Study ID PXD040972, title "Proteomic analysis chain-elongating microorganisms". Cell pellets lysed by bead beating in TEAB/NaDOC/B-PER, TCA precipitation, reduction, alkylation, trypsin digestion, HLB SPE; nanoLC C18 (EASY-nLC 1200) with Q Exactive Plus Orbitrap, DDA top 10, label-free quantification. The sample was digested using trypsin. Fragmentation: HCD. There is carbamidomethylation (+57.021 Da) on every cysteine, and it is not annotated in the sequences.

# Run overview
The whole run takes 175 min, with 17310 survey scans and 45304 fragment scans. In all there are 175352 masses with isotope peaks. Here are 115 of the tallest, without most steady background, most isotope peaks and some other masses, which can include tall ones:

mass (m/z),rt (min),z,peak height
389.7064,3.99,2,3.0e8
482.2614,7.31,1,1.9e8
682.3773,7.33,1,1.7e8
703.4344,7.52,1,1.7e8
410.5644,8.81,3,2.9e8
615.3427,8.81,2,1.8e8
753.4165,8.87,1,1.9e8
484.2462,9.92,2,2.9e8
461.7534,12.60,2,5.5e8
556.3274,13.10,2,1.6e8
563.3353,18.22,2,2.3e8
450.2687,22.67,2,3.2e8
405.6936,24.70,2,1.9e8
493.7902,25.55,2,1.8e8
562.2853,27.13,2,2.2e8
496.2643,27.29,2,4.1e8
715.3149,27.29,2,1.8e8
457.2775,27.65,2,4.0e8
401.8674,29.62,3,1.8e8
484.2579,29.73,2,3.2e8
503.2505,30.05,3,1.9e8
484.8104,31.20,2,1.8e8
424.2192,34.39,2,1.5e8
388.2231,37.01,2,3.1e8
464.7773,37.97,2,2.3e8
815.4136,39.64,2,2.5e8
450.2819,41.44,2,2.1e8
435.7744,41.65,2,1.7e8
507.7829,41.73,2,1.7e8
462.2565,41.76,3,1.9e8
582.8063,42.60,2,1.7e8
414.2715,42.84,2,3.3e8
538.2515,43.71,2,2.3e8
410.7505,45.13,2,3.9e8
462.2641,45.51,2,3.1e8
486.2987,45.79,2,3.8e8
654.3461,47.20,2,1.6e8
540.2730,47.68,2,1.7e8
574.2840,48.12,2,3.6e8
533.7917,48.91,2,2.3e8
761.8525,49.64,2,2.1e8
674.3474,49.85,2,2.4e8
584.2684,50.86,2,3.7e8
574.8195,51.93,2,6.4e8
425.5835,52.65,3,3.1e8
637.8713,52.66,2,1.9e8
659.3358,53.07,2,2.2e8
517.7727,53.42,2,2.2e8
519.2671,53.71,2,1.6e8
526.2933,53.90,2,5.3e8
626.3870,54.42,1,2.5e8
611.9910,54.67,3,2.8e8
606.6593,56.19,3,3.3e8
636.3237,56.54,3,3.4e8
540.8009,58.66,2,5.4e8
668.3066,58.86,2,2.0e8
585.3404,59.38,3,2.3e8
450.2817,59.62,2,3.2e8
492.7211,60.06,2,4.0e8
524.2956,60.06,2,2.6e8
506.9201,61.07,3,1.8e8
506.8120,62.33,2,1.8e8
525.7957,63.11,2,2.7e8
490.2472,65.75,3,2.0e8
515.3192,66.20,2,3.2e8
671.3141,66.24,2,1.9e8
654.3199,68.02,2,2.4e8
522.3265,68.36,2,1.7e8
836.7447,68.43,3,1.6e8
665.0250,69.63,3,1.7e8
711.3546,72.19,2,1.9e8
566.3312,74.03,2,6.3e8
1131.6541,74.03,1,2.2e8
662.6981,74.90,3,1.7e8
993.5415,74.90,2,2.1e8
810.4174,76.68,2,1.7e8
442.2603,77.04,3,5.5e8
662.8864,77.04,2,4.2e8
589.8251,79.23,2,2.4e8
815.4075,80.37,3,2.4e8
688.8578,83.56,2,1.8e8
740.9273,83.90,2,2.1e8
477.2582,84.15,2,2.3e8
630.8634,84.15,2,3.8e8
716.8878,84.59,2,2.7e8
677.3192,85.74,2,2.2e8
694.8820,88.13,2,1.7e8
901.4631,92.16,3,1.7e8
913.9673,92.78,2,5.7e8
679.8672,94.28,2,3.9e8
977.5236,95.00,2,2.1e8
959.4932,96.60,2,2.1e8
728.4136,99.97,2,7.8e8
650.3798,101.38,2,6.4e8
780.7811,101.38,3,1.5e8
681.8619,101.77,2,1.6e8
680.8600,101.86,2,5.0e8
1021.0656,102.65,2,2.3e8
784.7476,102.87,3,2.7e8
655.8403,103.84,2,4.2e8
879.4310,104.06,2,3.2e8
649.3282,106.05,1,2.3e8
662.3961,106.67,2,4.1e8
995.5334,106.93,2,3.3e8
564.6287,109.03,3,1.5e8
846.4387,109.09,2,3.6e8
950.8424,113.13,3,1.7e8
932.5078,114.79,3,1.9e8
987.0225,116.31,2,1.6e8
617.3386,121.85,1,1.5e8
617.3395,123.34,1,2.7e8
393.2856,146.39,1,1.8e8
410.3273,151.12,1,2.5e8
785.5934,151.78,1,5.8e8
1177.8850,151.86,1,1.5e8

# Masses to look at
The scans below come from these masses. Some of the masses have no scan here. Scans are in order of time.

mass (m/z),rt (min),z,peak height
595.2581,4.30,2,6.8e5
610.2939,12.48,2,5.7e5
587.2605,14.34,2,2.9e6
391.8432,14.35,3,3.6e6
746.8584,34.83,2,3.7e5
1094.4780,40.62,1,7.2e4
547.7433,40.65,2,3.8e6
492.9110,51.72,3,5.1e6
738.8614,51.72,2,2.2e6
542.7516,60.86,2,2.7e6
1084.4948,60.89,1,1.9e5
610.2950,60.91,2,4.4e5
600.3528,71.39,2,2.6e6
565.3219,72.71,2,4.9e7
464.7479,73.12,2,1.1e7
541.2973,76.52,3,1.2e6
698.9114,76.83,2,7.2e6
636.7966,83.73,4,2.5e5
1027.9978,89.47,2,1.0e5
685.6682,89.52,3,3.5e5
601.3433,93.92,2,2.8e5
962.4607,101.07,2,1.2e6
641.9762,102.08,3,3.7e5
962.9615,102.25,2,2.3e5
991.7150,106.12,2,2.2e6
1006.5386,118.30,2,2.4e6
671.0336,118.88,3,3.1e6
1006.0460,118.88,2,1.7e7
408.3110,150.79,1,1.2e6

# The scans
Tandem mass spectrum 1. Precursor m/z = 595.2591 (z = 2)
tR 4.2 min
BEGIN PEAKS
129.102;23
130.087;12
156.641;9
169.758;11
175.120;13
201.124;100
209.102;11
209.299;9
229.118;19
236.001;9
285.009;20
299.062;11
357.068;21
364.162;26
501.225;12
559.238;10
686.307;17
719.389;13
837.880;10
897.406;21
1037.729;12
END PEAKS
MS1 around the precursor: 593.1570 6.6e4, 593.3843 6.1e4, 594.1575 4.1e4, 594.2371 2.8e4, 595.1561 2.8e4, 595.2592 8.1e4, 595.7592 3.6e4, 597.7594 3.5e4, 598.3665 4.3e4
Assigned peaks: 364.162 [y3] | 501.225 [y4] | 686.307 [y6] | 229.118 [b2] | 129.102 [y1-H2O] | 130.087 [y1-NH3] | 201.124 [a2] | 209.102 [AH internal]
Likeliest peptide: DIM[Oxidation]QNAHGCK (prob. 0.90)

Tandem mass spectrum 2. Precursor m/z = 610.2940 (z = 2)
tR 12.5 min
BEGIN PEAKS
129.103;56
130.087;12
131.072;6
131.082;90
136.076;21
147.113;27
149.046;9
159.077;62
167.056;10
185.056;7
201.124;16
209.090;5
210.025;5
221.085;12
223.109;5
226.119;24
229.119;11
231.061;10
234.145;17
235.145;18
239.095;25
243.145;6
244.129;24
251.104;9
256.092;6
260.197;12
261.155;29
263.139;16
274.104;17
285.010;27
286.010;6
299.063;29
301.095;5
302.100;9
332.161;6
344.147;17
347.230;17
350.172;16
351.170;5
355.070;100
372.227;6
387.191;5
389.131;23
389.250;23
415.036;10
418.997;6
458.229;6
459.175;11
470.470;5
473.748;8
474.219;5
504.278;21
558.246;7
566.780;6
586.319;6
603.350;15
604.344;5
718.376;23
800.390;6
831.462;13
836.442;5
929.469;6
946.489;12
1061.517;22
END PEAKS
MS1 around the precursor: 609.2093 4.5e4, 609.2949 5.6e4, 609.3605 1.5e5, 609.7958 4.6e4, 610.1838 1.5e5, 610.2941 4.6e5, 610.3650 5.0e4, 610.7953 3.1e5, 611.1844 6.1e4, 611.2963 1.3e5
Assigned peaks: 147.113 [y1] | 261.155 [y2] | 389.250 [y3] | 504.278 [y4] | 603.350 [y5] | 718.376 [y6] | 831.462 [y7] | 946.489 [y8] | 473.748 [y8++] | 1061.517 [y9] | 566.780 [y10++] | 159.077 [b2] | 274.104 [b3] | 389.131 [b4] | 129.103 [y1-H2O] | 130.087 [y1-NH3] | 243.145 [y2-H2O] | 244.129 [y2-NH3] | 372.227 [y3-NH3] | 586.319 [y5-NH3] | 929.469 [y8-NH3] | 256.092 [b3-H2O] | 131.082 [a2] | 201.124 [DL-CO internal] | 229.119 [DL internal] | 231.061 [DD internal] | 302.100 [ADD internal] | 344.147 [DDL internal] | 458.229 [DVDK internal] | 459.175 [DDLD internal]
Likeliest peptide: SADDLDVDKNK (prob. 0.99)

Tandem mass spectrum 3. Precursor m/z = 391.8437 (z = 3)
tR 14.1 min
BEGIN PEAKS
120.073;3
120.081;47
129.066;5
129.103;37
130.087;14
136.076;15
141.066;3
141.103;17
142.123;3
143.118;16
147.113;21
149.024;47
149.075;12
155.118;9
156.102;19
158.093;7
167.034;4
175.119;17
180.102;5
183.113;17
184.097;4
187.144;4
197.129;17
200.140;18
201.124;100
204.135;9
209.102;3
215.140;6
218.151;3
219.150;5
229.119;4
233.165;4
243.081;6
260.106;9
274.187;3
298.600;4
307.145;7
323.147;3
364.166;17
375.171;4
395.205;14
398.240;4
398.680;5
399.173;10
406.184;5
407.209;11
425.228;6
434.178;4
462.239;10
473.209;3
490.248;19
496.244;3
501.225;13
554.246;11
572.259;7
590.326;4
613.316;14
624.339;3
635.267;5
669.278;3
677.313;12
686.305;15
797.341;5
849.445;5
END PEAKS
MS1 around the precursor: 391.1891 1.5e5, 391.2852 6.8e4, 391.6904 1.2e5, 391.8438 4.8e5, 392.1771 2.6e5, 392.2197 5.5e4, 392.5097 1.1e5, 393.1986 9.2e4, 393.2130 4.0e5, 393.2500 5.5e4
Compared with scan 1, this peptide measures about 15.99 Da lighter. Shared peaks include that scan's b2, y3, y4 and y6.
Assigned peaks: 147.113 [y1] | 307.145 [y2] | 364.166 [y3] | 501.225 [y4] | 572.259 [y5] | 686.305 [y6] | 473.209 [y8++] | 229.119 [b2] | 129.103 [y1-H2O] | 130.087 [y1-NH3] | 669.278 [y6-NH3] | 797.341 [y7-NH3] | 399.173 [y7-NH3++] | 201.124 [a2] | 323.147 [NAH internal]
Likeliest peptide: DIMQNAHGCK (prob. 0.99)

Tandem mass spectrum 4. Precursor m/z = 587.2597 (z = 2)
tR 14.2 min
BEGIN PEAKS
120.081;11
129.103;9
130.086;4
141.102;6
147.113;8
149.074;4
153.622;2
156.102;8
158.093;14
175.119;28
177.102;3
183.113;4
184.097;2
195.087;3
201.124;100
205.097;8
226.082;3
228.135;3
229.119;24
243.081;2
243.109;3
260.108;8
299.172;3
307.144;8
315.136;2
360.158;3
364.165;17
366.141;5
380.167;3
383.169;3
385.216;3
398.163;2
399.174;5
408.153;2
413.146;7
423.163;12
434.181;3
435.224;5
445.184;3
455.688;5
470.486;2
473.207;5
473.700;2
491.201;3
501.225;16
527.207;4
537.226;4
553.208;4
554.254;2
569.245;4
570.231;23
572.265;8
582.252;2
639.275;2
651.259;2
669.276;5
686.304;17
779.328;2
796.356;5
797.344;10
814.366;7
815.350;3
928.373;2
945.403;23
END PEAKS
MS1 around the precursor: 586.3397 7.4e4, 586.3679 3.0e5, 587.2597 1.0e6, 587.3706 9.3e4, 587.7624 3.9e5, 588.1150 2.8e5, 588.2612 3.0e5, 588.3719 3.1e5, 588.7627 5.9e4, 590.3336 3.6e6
Same neutral mass as scan 3, at another charge and at about the same time. Shared peaks include that scan's b2, y1, y2, y3, y4, y5, y6 and y8++.
Assigned peaks: 147.113 [y1] | 307.144 [y2] | 364.165 [y3] | 501.225 [y4] | 572.265 [y5] | 686.304 [y6] | 814.366 [y7] | 945.403 [y8] | 473.207 [y8++] | 229.119 [b2] | 360.158 [b3] | 129.103 [y1-H2O] | 130.086 [y1-NH3] | 669.276 [y6-NH3] | 797.344 [y7-NH3] | 399.174 [y7-NH3++] | 928.373 [y8-NH3] | 201.124 [a2] | 195.087 [HG internal] | 243.109 [QN internal] | 260.108 [MQ internal] | 380.167 [NAHG internal] | 445.184 [MQNA internal]
Likeliest peptide: DIMQNAHGCK (prob. 0.99)

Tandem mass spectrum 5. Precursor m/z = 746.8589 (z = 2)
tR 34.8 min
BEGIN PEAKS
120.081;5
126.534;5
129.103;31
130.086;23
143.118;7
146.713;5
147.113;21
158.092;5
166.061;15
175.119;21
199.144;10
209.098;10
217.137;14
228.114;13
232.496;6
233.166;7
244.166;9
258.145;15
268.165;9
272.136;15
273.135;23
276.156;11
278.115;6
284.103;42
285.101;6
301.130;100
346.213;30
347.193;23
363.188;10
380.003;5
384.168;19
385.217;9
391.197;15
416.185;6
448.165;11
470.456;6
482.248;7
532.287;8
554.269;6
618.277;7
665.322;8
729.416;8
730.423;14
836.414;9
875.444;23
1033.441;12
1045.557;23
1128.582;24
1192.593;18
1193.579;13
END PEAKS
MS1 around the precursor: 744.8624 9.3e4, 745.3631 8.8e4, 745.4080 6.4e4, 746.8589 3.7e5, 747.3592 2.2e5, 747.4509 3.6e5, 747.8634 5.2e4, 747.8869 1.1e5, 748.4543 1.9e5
Assigned peaks: 147.113 [y1] | 276.156 [y2] | 347.193 [y3] | 875.444 [y8] | 1045.557 [y10] | 1192.593 [y11] | 665.322 [y12++] | 301.130 [b2] | 448.165 [b3] | 618.277 [b5] | 1033.441 [b9] | 129.103 [y1-H2O] | 130.086 [y1-NH3] | 258.145 [y2-H2O] | 384.168 [b3-CH4SO] | 554.269 [b5-CH4SO] | 273.135 [a2] | 285.101 [HM[Oxidation] internal]
Likeliest peptide: YHM[Oxidation]GITAENIAEK (prob. 0.99)

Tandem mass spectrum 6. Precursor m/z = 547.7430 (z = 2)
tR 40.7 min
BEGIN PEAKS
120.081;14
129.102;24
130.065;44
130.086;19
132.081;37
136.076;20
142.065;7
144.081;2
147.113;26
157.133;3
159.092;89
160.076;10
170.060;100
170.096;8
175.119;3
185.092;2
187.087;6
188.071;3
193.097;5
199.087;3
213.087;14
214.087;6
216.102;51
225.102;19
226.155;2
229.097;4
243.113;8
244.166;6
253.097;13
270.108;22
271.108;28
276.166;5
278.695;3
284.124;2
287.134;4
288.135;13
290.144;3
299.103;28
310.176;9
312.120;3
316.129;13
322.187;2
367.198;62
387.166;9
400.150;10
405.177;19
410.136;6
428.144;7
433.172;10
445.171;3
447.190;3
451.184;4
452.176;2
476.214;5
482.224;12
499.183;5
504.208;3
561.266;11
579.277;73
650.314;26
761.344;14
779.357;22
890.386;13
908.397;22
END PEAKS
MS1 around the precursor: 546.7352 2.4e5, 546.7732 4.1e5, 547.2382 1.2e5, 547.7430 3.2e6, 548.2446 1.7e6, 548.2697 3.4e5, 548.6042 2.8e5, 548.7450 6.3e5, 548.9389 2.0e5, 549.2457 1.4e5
Assigned peaks: 147.113 [y1] | 310.176 [y2] | 367.198 [y3] | 482.224 [y4] | 579.277 [y5] | 290.144 [y5++] | 650.314 [y6] | 779.357 [y7] | 908.397 [y8] | 316.129 [b2] | 445.171 [b3] | 129.102 [y1-H2O] | 130.086 [y1-NH3] | 761.344 [y7-H2O] | 890.386 [y8-H2O] | 288.135 [a2] | 185.092 [PN[Deamidated]-CO internal] | 213.087 [PN[Deamidated] internal] | 270.108 [PN[Deamidated]G internal] | 284.124 [APN[Deamidated] internal] | 433.172 [PN[Deamidated]GY internal] | 136.076 [imm(Y)] | 159.092 [imm(W)]
Likeliest peptide: WEEAPN[Deamidated]GYK (prob. 0.99)

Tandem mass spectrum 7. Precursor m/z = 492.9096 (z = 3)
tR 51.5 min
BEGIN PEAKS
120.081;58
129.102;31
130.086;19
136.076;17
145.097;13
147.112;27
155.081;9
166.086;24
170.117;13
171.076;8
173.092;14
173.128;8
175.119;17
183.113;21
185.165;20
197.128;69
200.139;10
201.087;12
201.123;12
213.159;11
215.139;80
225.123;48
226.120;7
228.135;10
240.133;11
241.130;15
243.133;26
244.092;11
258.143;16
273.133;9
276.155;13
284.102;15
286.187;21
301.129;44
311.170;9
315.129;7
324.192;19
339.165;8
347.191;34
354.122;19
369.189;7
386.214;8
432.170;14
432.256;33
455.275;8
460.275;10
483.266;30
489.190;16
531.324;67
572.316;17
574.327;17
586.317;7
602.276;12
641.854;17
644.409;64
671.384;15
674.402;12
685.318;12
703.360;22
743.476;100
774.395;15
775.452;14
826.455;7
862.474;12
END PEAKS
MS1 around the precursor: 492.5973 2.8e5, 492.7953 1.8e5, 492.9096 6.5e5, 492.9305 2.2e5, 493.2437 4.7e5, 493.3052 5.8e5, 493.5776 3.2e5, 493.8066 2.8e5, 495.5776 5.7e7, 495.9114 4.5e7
Compared with scan 5, the neutral mass is about 16.00 Da lighter. Shared peaks include that scan's b2, y1, y2 and y3. Moved by the same mass: scan 5's b3 to 432.170, b5 to 602.276.
Assigned peaks: 147.112 [y1] | 276.155 [y2] | 347.191 [y3] | 460.275 [y4] | 703.360 [y6] | 774.395 [y7] | 301.129 [b2] | 432.170 [b3] | 489.190 [b4] | 602.276 [b5] | 129.102 [y1-H2O] | 130.086 [y1-NH3] | 258.143 [y2-H2O] | 685.318 [b6-H2O] | 273.133 [a2] | 315.129 [AEN internal] | 136.076 [imm(Y)]
Likeliest peptide: YHMGITAENIAEK (prob. 0.99)

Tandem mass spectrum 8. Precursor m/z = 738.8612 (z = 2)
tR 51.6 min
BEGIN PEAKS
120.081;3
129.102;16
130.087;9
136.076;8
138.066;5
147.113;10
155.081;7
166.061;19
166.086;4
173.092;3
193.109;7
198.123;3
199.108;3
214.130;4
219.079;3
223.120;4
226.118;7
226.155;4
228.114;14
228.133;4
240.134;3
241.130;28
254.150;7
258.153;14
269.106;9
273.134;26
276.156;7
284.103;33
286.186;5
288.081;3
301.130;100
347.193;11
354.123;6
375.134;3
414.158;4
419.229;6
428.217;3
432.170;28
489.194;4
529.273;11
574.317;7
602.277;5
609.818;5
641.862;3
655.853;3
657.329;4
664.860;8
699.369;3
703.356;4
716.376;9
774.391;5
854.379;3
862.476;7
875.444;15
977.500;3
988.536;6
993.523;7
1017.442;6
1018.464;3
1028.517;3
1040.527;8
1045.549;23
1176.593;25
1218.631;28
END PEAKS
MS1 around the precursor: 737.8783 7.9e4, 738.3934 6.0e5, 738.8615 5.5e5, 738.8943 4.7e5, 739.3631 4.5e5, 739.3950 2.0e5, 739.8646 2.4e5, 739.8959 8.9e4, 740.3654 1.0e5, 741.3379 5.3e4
The same neutral mass as scan 7, in a different charge state and at about the same time. Recurring here: that scan's b3, b4, b5, y1, y2, y3, y6 and y7.
Assigned peaks: 147.113 [y1] | 276.156 [y2] | 347.193 [y3] | 574.317 [y5] | 703.356 [y6] | 774.391 [y7] | 875.444 [y8] | 988.536 [y9] | 1045.549 [y10] | 1176.593 [y11] | 657.329 [y12++] | 301.130 [b2] | 432.170 [b3] | 489.194 [b4] | 602.277 [b5] | 1017.442 [b9] | 129.102 [y1-H2O] | 130.087 [y1-NH3] | 1028.517 [y10-NH3] | 414.158 [b3-H2O] | 273.134 [a2] | 155.081 [TA-H2O internal] | 173.092 [TA internal] | 228.133 [NI internal] | 269.106 [HM internal] | 428.217 [AENI internal] | 136.076 [imm(Y)]
Likeliest peptide: YHMGITAENIAEK (prob. 0.99)

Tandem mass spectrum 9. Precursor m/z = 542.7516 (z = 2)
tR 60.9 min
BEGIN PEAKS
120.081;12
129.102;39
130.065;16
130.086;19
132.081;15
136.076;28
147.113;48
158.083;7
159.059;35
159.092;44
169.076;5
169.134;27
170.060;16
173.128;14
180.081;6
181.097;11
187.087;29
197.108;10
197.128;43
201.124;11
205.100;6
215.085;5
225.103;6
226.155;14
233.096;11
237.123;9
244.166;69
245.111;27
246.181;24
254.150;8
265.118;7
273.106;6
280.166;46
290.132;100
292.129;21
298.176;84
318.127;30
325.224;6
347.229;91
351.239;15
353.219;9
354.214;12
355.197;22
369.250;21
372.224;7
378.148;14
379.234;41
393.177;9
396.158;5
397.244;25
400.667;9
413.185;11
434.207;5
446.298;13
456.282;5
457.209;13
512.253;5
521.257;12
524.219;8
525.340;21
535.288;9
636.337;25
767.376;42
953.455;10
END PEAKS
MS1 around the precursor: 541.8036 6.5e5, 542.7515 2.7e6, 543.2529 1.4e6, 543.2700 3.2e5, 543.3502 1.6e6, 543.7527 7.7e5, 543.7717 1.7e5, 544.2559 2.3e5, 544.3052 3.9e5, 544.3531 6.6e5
Assigned peaks: 147.113 [y1] | 244.166 [y2] | 372.224 [y3] | 535.288 [y4] | 636.337 [y5] | 767.376 [y6] | 953.455 [y7] | 318.127 [b2] | 129.102 [y1-H2O] | 130.086 [y1-NH3] | 226.155 [y2-H2O] | 354.214 [y3-H2O] | 355.197 [y3-NH3] | 290.132 [a2] | 378.148 [MTY-H2O internal] | 393.177 [TYQ internal] | 396.158 [MTY internal] | 524.219 [MTYQ internal] | 136.076 [imm(Y)] | 159.092 [imm(W)]
Likeliest peptide: MWMTYQPK (prob. 0.99)

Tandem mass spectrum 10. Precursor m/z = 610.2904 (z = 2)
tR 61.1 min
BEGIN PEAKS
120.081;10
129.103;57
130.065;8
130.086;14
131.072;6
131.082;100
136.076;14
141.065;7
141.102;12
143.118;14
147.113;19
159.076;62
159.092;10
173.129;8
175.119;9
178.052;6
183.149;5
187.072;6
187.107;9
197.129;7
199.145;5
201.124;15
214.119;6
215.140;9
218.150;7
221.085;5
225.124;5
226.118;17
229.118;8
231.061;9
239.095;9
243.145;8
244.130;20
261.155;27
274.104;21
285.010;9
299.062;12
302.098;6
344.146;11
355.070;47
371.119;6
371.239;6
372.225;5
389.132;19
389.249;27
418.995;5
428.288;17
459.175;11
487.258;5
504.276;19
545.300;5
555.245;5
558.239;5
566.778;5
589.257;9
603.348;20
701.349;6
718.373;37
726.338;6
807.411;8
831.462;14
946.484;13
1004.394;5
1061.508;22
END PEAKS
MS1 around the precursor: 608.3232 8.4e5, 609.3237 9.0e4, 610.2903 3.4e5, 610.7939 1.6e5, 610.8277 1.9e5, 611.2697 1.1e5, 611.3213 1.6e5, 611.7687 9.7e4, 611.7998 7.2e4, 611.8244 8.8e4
Same precursor as scan 2, but 49 min later. The peaks in common include scan 2's y3, y4, y5, y6, y7, y8, y9 and y10++.
Assigned peaks: 147.113 [y1] | 261.155 [y2] | 389.249 [y3] | 504.276 [y4] | 603.348 [y5] | 718.373 [y6] | 831.462 [y7] | 946.484 [y8] | 1061.508 [y9] | 566.778 [y10++] | 159.076 [b2] | 274.104 [b3] | 389.132 [b4] | 129.103 [y1-H2O] | 130.086 [y1-NH3] | 243.145 [y2-H2O] | 244.130 [y2-NH3] | 371.239 [y3-H2O] | 372.225 [y3-NH3] | 487.258 [y4-NH3] | 701.349 [y6-NH3] | 141.065 [b2-H2O] | 371.119 [b4-H2O] | 131.082 [a2] | 187.072 [AD internal] | 201.124 [DL-CO internal] | 229.118 [DL internal] | 231.061 [DD internal] | 302.098 [ADD internal] | 344.146 [DDL internal] | 459.175 [DDLD internal]
Likeliest peptide: SADDLDVDKNK (prob. 0.99)

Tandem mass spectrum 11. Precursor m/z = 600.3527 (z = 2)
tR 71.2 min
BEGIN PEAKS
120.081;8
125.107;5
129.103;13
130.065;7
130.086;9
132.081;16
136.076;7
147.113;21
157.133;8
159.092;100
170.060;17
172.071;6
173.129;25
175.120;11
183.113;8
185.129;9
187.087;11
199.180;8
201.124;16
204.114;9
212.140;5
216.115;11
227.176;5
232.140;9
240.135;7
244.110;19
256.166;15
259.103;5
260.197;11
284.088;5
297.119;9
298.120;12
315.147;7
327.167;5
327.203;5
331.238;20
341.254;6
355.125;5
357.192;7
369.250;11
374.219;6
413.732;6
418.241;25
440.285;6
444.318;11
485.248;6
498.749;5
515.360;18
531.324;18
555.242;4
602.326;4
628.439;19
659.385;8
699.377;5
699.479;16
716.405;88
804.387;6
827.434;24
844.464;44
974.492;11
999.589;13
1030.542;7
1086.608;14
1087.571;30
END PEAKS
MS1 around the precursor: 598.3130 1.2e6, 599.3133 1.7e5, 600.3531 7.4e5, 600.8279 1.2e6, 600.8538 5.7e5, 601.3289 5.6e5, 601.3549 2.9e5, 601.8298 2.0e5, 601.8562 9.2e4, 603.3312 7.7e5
Assigned peaks: 147.113 [y1] | 260.197 [y2] | 331.238 [y3] | 444.318 [y4] | 515.360 [y5] | 628.439 [y6] | 699.479 [y7] | 999.589 [y10] | 1086.608 [y11] | 201.124 [b2] | 129.103 [y1-H2O] | 130.086 [y1-NH3] | 183.113 [b2-H2O] | 240.135 [b3-H2O] | 555.242 [b6-NH3] | 173.129 [a2] | 256.166 [AIA internal] | 259.103 [SGN internal] | 369.250 [AIAI internal]
Likeliest peptide: LSGNEAIAIAIK (prob. 0.99)

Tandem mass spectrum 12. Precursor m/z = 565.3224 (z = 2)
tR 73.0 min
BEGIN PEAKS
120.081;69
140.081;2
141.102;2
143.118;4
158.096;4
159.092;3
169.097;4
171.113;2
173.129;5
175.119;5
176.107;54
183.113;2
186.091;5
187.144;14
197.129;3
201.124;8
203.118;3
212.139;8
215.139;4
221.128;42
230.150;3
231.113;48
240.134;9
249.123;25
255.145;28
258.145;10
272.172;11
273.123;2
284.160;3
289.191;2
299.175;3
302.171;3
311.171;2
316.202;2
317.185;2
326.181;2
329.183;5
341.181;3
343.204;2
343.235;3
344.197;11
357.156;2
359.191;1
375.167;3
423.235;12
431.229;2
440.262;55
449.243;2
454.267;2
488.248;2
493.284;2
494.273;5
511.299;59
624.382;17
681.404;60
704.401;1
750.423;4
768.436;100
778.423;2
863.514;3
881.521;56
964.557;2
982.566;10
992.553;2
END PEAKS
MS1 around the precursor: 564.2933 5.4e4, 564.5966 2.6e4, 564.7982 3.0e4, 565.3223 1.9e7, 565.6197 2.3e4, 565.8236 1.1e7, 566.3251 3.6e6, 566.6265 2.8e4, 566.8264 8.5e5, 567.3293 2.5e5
Assigned peaks: 175.119 [y1] | 272.172 [y2] | 440.262 [y4] | 511.299 [y5] | 624.382 [y6] | 681.404 [y7] | 768.436 [y8] | 881.521 [y9] | 982.566 [y10] | 249.123 [b2] | 449.243 [b4] | 255.145 [y2-NH3] | 326.181 [y3-NH3] | 423.235 [y4-NH3] | 494.273 [y5-NH3] | 750.423 [y8-H2O] | 863.514 [y9-H2O] | 964.557 [y10-H2O] | 231.113 [b2-H2O] | 344.197 [b3-H2O] | 431.229 [b4-H2O] | 488.248 [b5-H2O] | 221.128 [a2] | 141.102 [AP-CO internal] | 143.118 [GI-CO internal] | 169.097 [AP internal] | 171.113 [GI internal] | 173.129 [LS-CO internal] | 183.113 [LS-H2O internal] | 187.144 [TL-CO internal] | 197.129 [TL-H2O internal] | 201.124 [LS internal] | 215.139 [TL internal] | 240.134 [APA internal] | 258.145 [LSG internal] | 284.160 [TLS-H2O internal] | 302.171 [TLS internal] | 329.183 [SGIA internal] | 359.191 [TLSG internal] | 120.081 [imm(F)]
Likeliest peptide: FTLSGIAPAPR (prob. 0.99)

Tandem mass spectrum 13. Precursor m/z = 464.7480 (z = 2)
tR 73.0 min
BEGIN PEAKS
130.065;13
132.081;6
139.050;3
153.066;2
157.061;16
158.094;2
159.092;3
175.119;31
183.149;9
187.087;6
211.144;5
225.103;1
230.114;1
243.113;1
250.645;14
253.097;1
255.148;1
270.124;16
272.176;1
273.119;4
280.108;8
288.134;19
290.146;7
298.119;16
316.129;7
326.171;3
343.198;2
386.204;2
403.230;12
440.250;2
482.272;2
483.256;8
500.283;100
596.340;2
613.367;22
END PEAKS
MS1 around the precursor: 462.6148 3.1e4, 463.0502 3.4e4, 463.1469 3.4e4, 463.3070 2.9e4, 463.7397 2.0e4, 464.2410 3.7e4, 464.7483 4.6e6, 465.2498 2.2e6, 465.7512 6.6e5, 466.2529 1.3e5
Assigned peaks: 175.119 [y1] | 290.146 [y2] | 403.230 [y3] | 500.283 [y4] | 250.645 [y4++] | 613.367 [y5] | 316.129 [b2] | 158.094 [y1-NH3] | 273.119 [y2-NH3] | 386.204 [y3-NH3] | 482.272 [y4-H2O] | 483.256 [y4-NH3] | 596.340 [y5-NH3] | 298.119 [b2-H2O] | 288.134 [a2] | 183.149 [LP-CO internal] | 211.144 [LP internal] | 326.171 [PLD internal] | 159.092 [imm(W)]
Likeliest peptide: EWLPLDR (prob. 0.99)

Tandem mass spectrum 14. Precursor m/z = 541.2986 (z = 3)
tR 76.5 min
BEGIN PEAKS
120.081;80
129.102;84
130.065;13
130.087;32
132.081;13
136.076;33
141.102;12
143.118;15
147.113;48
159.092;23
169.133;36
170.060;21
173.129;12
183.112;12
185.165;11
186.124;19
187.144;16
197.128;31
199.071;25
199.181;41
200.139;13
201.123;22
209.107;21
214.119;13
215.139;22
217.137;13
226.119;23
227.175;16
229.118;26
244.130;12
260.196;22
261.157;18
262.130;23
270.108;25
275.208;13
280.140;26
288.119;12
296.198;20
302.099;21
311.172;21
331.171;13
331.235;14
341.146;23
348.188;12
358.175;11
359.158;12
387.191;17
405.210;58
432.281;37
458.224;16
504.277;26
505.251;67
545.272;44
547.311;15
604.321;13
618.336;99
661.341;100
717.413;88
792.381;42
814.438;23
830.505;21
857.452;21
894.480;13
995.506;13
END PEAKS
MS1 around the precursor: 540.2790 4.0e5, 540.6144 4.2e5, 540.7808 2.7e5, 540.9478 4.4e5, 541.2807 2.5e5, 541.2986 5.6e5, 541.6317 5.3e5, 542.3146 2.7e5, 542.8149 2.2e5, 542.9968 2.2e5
Assigned peaks: 147.113 [y1] | 260.196 [y2] | 331.235 [y3] | 432.281 [y4] | 547.311 [y5] | 618.336 [y6] | 717.413 [y7] | 830.505 [y8] | 209.107 [b2] | 280.140 [b3] | 505.251 [b6] | 604.321 [b7] | 661.341 [b8] | 331.171 [b8++] | 792.381 [b9] | 129.102 [y1-H2O] | 130.087 [y1-NH3] | 262.130 [b3-H2O] | 214.119 [GVG internal] | 226.119 [PAG internal] | 270.108 [ADT-H2O internal] | 288.119 [ADT internal] | 311.172 [AAPA internal] | 359.158 [ADTA internal]
Likeliest peptide: HAAPAGVGMIVADTALK (prob. 0.99)

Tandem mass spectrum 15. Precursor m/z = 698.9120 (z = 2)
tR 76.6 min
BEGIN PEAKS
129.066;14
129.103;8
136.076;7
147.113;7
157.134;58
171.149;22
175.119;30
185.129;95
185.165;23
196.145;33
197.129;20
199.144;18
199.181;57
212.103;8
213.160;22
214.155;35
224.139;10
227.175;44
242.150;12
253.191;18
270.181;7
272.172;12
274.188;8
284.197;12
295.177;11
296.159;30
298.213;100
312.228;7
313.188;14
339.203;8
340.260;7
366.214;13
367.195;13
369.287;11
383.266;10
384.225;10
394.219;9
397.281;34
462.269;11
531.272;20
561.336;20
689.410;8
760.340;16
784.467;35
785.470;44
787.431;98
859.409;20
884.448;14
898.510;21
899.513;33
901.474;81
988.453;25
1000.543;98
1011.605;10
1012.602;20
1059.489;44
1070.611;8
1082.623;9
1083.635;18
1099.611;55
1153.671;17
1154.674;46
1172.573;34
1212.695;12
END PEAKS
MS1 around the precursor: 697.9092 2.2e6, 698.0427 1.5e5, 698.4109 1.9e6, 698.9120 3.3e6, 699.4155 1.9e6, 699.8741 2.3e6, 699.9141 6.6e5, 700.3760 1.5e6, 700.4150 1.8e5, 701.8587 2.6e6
Assigned peaks: 175.119 [y1] | 274.188 [y2] | 462.269 [y4] | 561.336 [y5] | 787.431 [y7] | 394.219 [y7++] | 901.474 [y8] | 1000.543 [y9] | 1099.611 [y10] | 1212.695 [y11] | 185.129 [b2] | 298.213 [b3] | 397.281 [b4] | 884.448 [y8-NH3] | 157.134 [a2] | 369.287 [a4] | 171.149 [VV-CO internal] | 185.165 [IV-CO internal] | 199.144 [VV internal] | 212.103 [NP internal] | 213.160 [IV internal] | 312.228 [IVV internal] | 313.188 [VVN internal]
Likeliest peptide: ALIVVNPEVTSVR (prob. 0.99)
Looks chimeric with: LIIAEVNDQMPR (2+, m/z 699.87): 227.175 [b2] | 272.172 [y2] | 340.260 [b3] | 531.272 [y4] | 760.340 [y6] | 859.409 [y7] | 988.453 [y8] | 1059.489 [y9] | 1172.573 [y10]

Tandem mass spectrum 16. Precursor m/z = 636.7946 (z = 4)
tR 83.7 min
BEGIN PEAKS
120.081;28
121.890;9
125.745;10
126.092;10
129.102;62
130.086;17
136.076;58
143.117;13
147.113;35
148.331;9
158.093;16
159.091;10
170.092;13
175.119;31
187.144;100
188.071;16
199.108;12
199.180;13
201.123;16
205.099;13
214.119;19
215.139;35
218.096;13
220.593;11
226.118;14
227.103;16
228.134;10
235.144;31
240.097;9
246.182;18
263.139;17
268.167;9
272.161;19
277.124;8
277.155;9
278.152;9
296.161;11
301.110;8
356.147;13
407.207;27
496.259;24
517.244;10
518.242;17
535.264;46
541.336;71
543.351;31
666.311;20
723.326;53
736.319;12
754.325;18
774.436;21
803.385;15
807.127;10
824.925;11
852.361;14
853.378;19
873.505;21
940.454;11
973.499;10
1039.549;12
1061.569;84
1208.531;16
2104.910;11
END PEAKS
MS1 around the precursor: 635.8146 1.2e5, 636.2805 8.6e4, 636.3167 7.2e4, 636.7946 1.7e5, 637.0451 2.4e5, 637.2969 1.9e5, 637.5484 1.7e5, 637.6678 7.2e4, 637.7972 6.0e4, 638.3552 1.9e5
Assigned peaks: 175.119 [y1] | 407.207 [y3] | 535.264 [y4] | 666.311 [y5] | 723.326 [y6] | 852.361 [y7] | 754.325 [b7] | 1208.531 [b11] | 158.093 [y1-NH3] | 518.242 [y4-NH3] | 736.319 [b7-H2O] | 218.096 [a2] | 356.147 [PEE internal]
Likeliest peptide: NMVHGNTPEEVKQDLEGMQTMR (prob. 0.90)

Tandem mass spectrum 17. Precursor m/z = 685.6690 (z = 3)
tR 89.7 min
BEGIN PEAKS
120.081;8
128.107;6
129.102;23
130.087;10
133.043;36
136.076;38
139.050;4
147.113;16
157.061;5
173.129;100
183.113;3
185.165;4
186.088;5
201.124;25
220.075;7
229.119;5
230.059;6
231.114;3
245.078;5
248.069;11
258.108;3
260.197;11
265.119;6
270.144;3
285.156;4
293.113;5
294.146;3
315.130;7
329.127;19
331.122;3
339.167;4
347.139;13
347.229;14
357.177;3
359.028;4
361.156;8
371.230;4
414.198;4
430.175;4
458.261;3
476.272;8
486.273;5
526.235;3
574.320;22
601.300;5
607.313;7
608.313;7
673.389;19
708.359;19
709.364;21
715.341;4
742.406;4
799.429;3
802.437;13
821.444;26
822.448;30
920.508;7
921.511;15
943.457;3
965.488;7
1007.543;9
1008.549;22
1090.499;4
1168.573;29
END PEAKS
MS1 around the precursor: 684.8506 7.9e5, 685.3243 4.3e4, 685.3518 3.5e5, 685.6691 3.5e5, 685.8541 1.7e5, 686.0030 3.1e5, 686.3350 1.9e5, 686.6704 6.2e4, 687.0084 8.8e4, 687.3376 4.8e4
Assigned peaks: 147.113 [y1] | 260.197 [y2] | 574.320 [y5] | 673.389 [y6] | 802.437 [y7] | 965.488 [y8] | 1090.499 [b9] | 129.102 [y1-H2O] | 130.087 [y1-NH3] | 371.230 [y3-H2O] | 486.273 [b4-H2O] | 601.300 [b5-H2O] | 715.341 [b6-H2O] | 943.457 [b8-H2O] | 285.156 [VGQ internal] | 315.130 [GQE internal] | 414.198 [EVGQ internal] | 120.081 [imm(F)] | 136.076 [imm(Y)]
Likeliest peptide: EFKVDNIDEYEVGQEIK (prob. 0.90)

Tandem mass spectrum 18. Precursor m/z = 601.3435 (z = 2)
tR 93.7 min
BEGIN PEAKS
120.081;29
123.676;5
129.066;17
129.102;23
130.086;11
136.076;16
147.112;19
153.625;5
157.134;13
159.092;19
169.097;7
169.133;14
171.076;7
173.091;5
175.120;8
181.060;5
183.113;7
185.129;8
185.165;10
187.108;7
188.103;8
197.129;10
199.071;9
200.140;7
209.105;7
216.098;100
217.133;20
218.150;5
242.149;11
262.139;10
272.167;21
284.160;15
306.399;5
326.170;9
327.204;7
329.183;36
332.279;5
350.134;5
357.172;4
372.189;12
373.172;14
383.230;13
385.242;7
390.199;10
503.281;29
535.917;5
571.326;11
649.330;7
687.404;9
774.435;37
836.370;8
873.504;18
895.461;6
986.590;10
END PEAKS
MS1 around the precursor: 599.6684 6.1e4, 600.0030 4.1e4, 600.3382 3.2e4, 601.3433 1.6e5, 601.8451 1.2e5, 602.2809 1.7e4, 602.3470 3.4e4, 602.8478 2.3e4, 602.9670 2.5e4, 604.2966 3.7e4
Assigned peaks: 147.112 [y1] | 262.139 [y2] | 390.199 [y3] | 503.281 [y4] | 687.404 [y6] | 774.435 [y7] | 873.504 [y8] | 986.590 [y9] | 216.098 [b2] | 329.183 [b3] | 129.102 [y1-H2O] | 130.086 [y1-NH3] | 372.189 [y3-H2O] | 373.172 [y3-NH3] | 199.071 [b2-NH3] | 188.103 [a2] | 157.134 [AI-CO internal] | 169.097 [VS-H2O internal] | 185.129 [AI internal] | 187.108 [VS internal] | 242.149 [LQ internal] | 327.204 [NLV internal] | 385.242 [SAIL internal]
Likeliest peptide: TNLVSAILQDK (prob. 0.99)

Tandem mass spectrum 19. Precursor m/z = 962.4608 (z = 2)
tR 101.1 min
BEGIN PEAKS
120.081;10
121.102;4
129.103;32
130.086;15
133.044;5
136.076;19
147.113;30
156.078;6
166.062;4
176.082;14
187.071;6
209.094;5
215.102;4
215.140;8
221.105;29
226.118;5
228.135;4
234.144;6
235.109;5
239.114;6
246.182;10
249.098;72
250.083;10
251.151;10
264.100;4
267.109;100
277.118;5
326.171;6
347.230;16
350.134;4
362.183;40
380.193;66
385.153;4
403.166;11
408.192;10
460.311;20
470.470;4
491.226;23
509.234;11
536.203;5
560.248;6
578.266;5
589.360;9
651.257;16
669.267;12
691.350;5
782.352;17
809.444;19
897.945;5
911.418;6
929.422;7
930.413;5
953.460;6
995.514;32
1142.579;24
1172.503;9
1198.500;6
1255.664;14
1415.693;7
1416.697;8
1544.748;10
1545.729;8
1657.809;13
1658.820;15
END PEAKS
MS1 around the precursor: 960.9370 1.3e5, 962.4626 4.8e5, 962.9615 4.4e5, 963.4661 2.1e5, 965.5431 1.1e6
Assigned peaks: 147.113 [y1] | 246.182 [y2] | 347.230 [y3] | 460.311 [y4] | 589.360 [y5] | 809.444 [y7] | 995.514 [y9] | 1142.579 [y10] | 1255.664 [y11] | 1415.693 [y12] | 1544.748 [y13] | 1657.809 [y14] | 897.945 [y15++] | 267.109 [b2] | 380.193 [b3] | 509.234 [b4] | 669.267 [b5] | 782.352 [b6] | 929.422 [b7] | 1172.503 [b10] | 129.103 [y1-H2O] | 130.086 [y1-NH3] | 249.098 [b2-H2O] | 362.183 [b3-H2O] | 491.226 [b4-H2O] | 651.257 [b5-H2O] | 911.418 [b7-H2O] | 239.114 [a2] | 953.460 [precursor-H2O++] | 187.071 [GE internal] | 215.140 [LT internal] | 251.151 [HL internal] | 350.134 [EGY internal] | 385.153 [LEC-H2O internal] | 403.166 [LEC internal] | 120.081 [imm(F)] | 133.044 [imm(C(cam))] | 136.076 [imm(Y)] | 1416.697 [y12 13C] | 1658.820 [y14 13C]
Likeliest peptide: EHLECLFGEGYELTVK (prob. 0.99)

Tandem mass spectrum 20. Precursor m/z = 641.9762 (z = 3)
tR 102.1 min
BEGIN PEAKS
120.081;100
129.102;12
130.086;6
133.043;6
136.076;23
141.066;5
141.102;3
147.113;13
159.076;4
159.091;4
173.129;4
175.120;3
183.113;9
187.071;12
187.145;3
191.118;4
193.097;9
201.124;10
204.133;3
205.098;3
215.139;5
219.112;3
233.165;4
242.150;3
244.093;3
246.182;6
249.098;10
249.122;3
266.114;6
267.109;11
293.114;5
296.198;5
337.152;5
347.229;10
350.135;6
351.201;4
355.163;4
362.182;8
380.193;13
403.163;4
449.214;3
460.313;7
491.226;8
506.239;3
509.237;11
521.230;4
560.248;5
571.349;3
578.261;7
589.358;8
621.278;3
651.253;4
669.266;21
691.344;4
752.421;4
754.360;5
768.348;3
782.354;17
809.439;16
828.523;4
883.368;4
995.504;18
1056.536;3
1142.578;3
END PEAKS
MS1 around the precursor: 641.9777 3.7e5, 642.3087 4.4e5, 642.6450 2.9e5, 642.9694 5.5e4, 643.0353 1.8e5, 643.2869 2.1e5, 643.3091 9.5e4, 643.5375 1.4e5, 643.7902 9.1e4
The same neutral mass as scan 19, at another charge. Shared peaks include scan 19's y1, y2, y3, y4, y5, y7, y9 and y10.
Assigned peaks: 147.113 [y1] | 246.182 [y2] | 347.229 [y3] | 460.313 [y4] | 589.358 [y5] | 752.421 [y6] | 809.439 [y7] | 995.504 [y9] | 1142.578 [y10] | 267.109 [b2] | 380.193 [b3] | 509.237 [b4] | 669.266 [b5] | 782.354 [b6] | 129.102 [y1-H2O] | 130.086 [y1-NH3] | 571.349 [y5-H2O] | 249.098 [b2-H2O] | 362.182 [b3-H2O] | 491.226 [b4-H2O] | 651.253 [b5-H2O] | 754.360 [a6] | 159.076 [GE-CO internal] | 173.129 [TV-CO internal] | 183.113 [TV-H2O internal] | 187.071 [GE internal] | 187.145 [LT-CO internal] | 201.124 [TV internal] | 205.098 [FG internal] | 215.139 [LT internal] | 244.093 [GEG internal] | 293.114 [YE internal] | 350.135 [EGY internal] | 403.163 [LEC internal] | 120.081 [imm(F)] | 133.043 [imm(C(cam))] | 136.076 [imm(Y)]
Likeliest peptide: EHLECLFGEGYELTVK (prob. 0.99)

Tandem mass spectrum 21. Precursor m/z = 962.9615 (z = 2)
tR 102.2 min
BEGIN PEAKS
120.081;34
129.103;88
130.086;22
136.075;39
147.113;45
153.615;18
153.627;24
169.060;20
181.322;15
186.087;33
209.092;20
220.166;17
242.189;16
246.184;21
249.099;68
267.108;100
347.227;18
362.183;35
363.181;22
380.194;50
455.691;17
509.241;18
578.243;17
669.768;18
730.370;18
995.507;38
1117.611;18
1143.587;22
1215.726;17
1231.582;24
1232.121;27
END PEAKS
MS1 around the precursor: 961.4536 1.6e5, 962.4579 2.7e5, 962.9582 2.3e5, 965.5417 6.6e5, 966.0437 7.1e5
Assigned peaks: 147.113 [y1] | 246.184 [y2] | 347.227 [y3] | 995.507 [y9] | 267.108 [b2] | 380.194 [b3] | 509.241 [b4] | 129.103 [y1-H2O] | 130.086 [y1-NH3] | 249.099 [b2-H2O] | 362.183 [b3-H2O] | 120.081 [imm(F)] | 136.075 [imm(Y)]
Likeliest peptide: EHLECLFGEGYELTVK at M+1 (prob. 0.90)

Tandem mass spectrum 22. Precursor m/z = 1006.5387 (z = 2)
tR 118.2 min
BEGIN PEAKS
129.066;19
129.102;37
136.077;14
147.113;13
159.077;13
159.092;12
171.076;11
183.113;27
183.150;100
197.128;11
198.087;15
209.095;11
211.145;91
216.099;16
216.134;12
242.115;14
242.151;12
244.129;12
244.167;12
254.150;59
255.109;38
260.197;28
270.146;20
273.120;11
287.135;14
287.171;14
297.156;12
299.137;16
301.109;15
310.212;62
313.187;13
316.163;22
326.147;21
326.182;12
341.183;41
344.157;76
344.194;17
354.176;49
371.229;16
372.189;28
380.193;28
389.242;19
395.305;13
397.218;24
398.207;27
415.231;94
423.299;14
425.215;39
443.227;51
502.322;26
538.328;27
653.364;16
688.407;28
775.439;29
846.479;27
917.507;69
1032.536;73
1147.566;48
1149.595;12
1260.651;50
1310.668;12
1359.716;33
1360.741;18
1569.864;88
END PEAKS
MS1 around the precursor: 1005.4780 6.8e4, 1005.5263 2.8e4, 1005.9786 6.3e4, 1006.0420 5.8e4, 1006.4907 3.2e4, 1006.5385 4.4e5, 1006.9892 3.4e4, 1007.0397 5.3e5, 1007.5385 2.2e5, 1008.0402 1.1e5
Assigned peaks: 147.113 [y1] | 260.197 [y2] | 389.242 [y3] | 502.322 [y4] | 688.407 [y5] | 775.439 [y6] | 846.479 [y7] | 917.507 [y8] | 1032.536 [y9] | 1147.566 [y10] | 1260.651 [y11] | 1359.716 [y12] | 1569.864 [y14] | 129.066 [b2] | 287.135 [b4] | 344.157 [b5] | 443.227 [b6] | 653.364 [b8] | 129.102 [y1-H2O] | 371.229 [y3-H2O] | 326.147 [b5-H2O] | 425.215 [b6-H2O] | 1149.595 [b13-NH3] | 316.163 [a5] | 415.231 [a6] | 159.077 [AS internal] | 183.150 [PI-CO internal] | 197.128 [VP internal] | 198.087 [GAS-H2O internal] | 211.145 [PI internal] | 216.099 [GAS internal] | 244.129 [SGV internal] | 254.150 [GVP internal] | 273.120 [GASG internal] | 310.212 [VPI internal] | 341.183 [SGVP internal] | 423.299 [PIVL internal] | 538.328 [PIVLD internal] | 159.092 [imm(W)]
Likeliest peptide: AGASGVPIVLDN[Deamidated]AASWIELK (prob. 0.98)

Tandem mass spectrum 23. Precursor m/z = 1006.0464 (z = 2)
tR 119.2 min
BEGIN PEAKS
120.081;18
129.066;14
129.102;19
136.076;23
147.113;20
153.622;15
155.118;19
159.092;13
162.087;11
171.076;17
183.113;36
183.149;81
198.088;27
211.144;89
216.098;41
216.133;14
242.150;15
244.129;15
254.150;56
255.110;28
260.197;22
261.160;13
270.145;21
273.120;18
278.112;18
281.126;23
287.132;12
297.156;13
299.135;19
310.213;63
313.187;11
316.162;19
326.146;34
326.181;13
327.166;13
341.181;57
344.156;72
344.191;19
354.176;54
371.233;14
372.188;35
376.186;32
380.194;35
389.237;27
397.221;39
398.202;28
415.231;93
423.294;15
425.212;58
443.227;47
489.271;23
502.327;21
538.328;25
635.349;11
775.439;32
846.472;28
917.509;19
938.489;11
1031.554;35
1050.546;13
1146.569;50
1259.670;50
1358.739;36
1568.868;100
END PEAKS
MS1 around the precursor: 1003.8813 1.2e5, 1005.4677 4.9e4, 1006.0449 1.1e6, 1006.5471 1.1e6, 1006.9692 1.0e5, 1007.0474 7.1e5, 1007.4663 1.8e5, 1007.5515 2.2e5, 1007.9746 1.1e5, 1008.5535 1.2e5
Relative to scan 22, the neutral mass is about 0.98 Da lighter. Shared peaks include that scan's b6, y1, y2, y3, y4, y6, y7 and y8. Shifted by that mass: that scan's y9 to 1031.554, y10 to 1146.569, y11 to 1259.670, y12 to 1358.739, y14 to 1568.868.
Assigned peaks: 147.113 [y1] | 260.197 [y2] | 389.237 [y3] | 502.327 [y4] | 775.439 [y6] | 846.472 [y7] | 917.509 [y8] | 1031.554 [y9] | 1146.569 [y10] | 1259.670 [y11] | 1358.739 [y12] | 1568.868 [y14] | 129.066 [b2] | 287.132 [b4] | 344.156 [b5] | 443.227 [b6] | 129.102 [y1-H2O] | 371.233 [y3-H2O] | 326.146 [b5-H2O] | 425.212 [b6-H2O] | 635.349 [b8-H2O] | 316.162 [a5] | 415.231 [a6] | 198.088 [GAS-H2O internal] | 216.098 [GAS internal] | 244.129 [SGV internal] | 254.150 [GVP internal] | 273.120 [GASG internal] | 310.213 [VPI internal] | 341.181 [SGVP internal] | 423.294 [PIVL internal] | 538.328 [PIVLD internal] | 159.092 [imm(W)]
Likeliest peptide: AGASGVPIVLDNAASWIELK (prob. 0.95)

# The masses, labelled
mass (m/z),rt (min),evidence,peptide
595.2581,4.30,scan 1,DIM[Oxidation]QNAHGCK
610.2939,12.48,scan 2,SADDLDVDKNK
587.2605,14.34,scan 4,DIMQNAHGCK
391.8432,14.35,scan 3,DIMQNAHGCK
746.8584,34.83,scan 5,YHM[Oxidation]GITAENIAEK
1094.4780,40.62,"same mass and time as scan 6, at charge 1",WEEAPN[Deamidated]GYK
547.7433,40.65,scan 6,WEEAPN[Deamidated]GYK
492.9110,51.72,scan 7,YHMGITAENIAEK
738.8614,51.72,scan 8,YHMGITAENIAEK
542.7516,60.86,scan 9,MWMTYQPK
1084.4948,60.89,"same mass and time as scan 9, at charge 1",MWMTYQPK
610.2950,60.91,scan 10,SADDLDVDKNK
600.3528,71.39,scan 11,LSGNEAIAIAIK
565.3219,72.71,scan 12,FTLSGIAPAPR
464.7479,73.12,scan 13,EWLPLDR
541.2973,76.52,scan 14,HAAPAGVGMIVADTALK
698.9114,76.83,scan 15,ALIVVNPEVTSVR
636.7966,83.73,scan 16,NMVHGNTPEEVKQDLEGMQTMR
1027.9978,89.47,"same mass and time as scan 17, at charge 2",EFKVDNIDEYEVGQEIK
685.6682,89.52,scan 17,EFKVDNIDEYEVGQEIK
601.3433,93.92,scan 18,TNLVSAILQDK
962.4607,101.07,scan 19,EHLECLFGEGYELTVK
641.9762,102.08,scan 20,EHLECLFGEGYELTVK
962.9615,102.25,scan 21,EHLECLFGEGYELTVK at M+1
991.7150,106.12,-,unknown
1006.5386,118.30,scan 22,AGASGVPIVLDN[Deamidated]AASWIELK
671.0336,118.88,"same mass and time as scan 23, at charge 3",AGASGVPIVLDNAASWIELK
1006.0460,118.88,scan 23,AGASGVPIVLDNAASWIELK
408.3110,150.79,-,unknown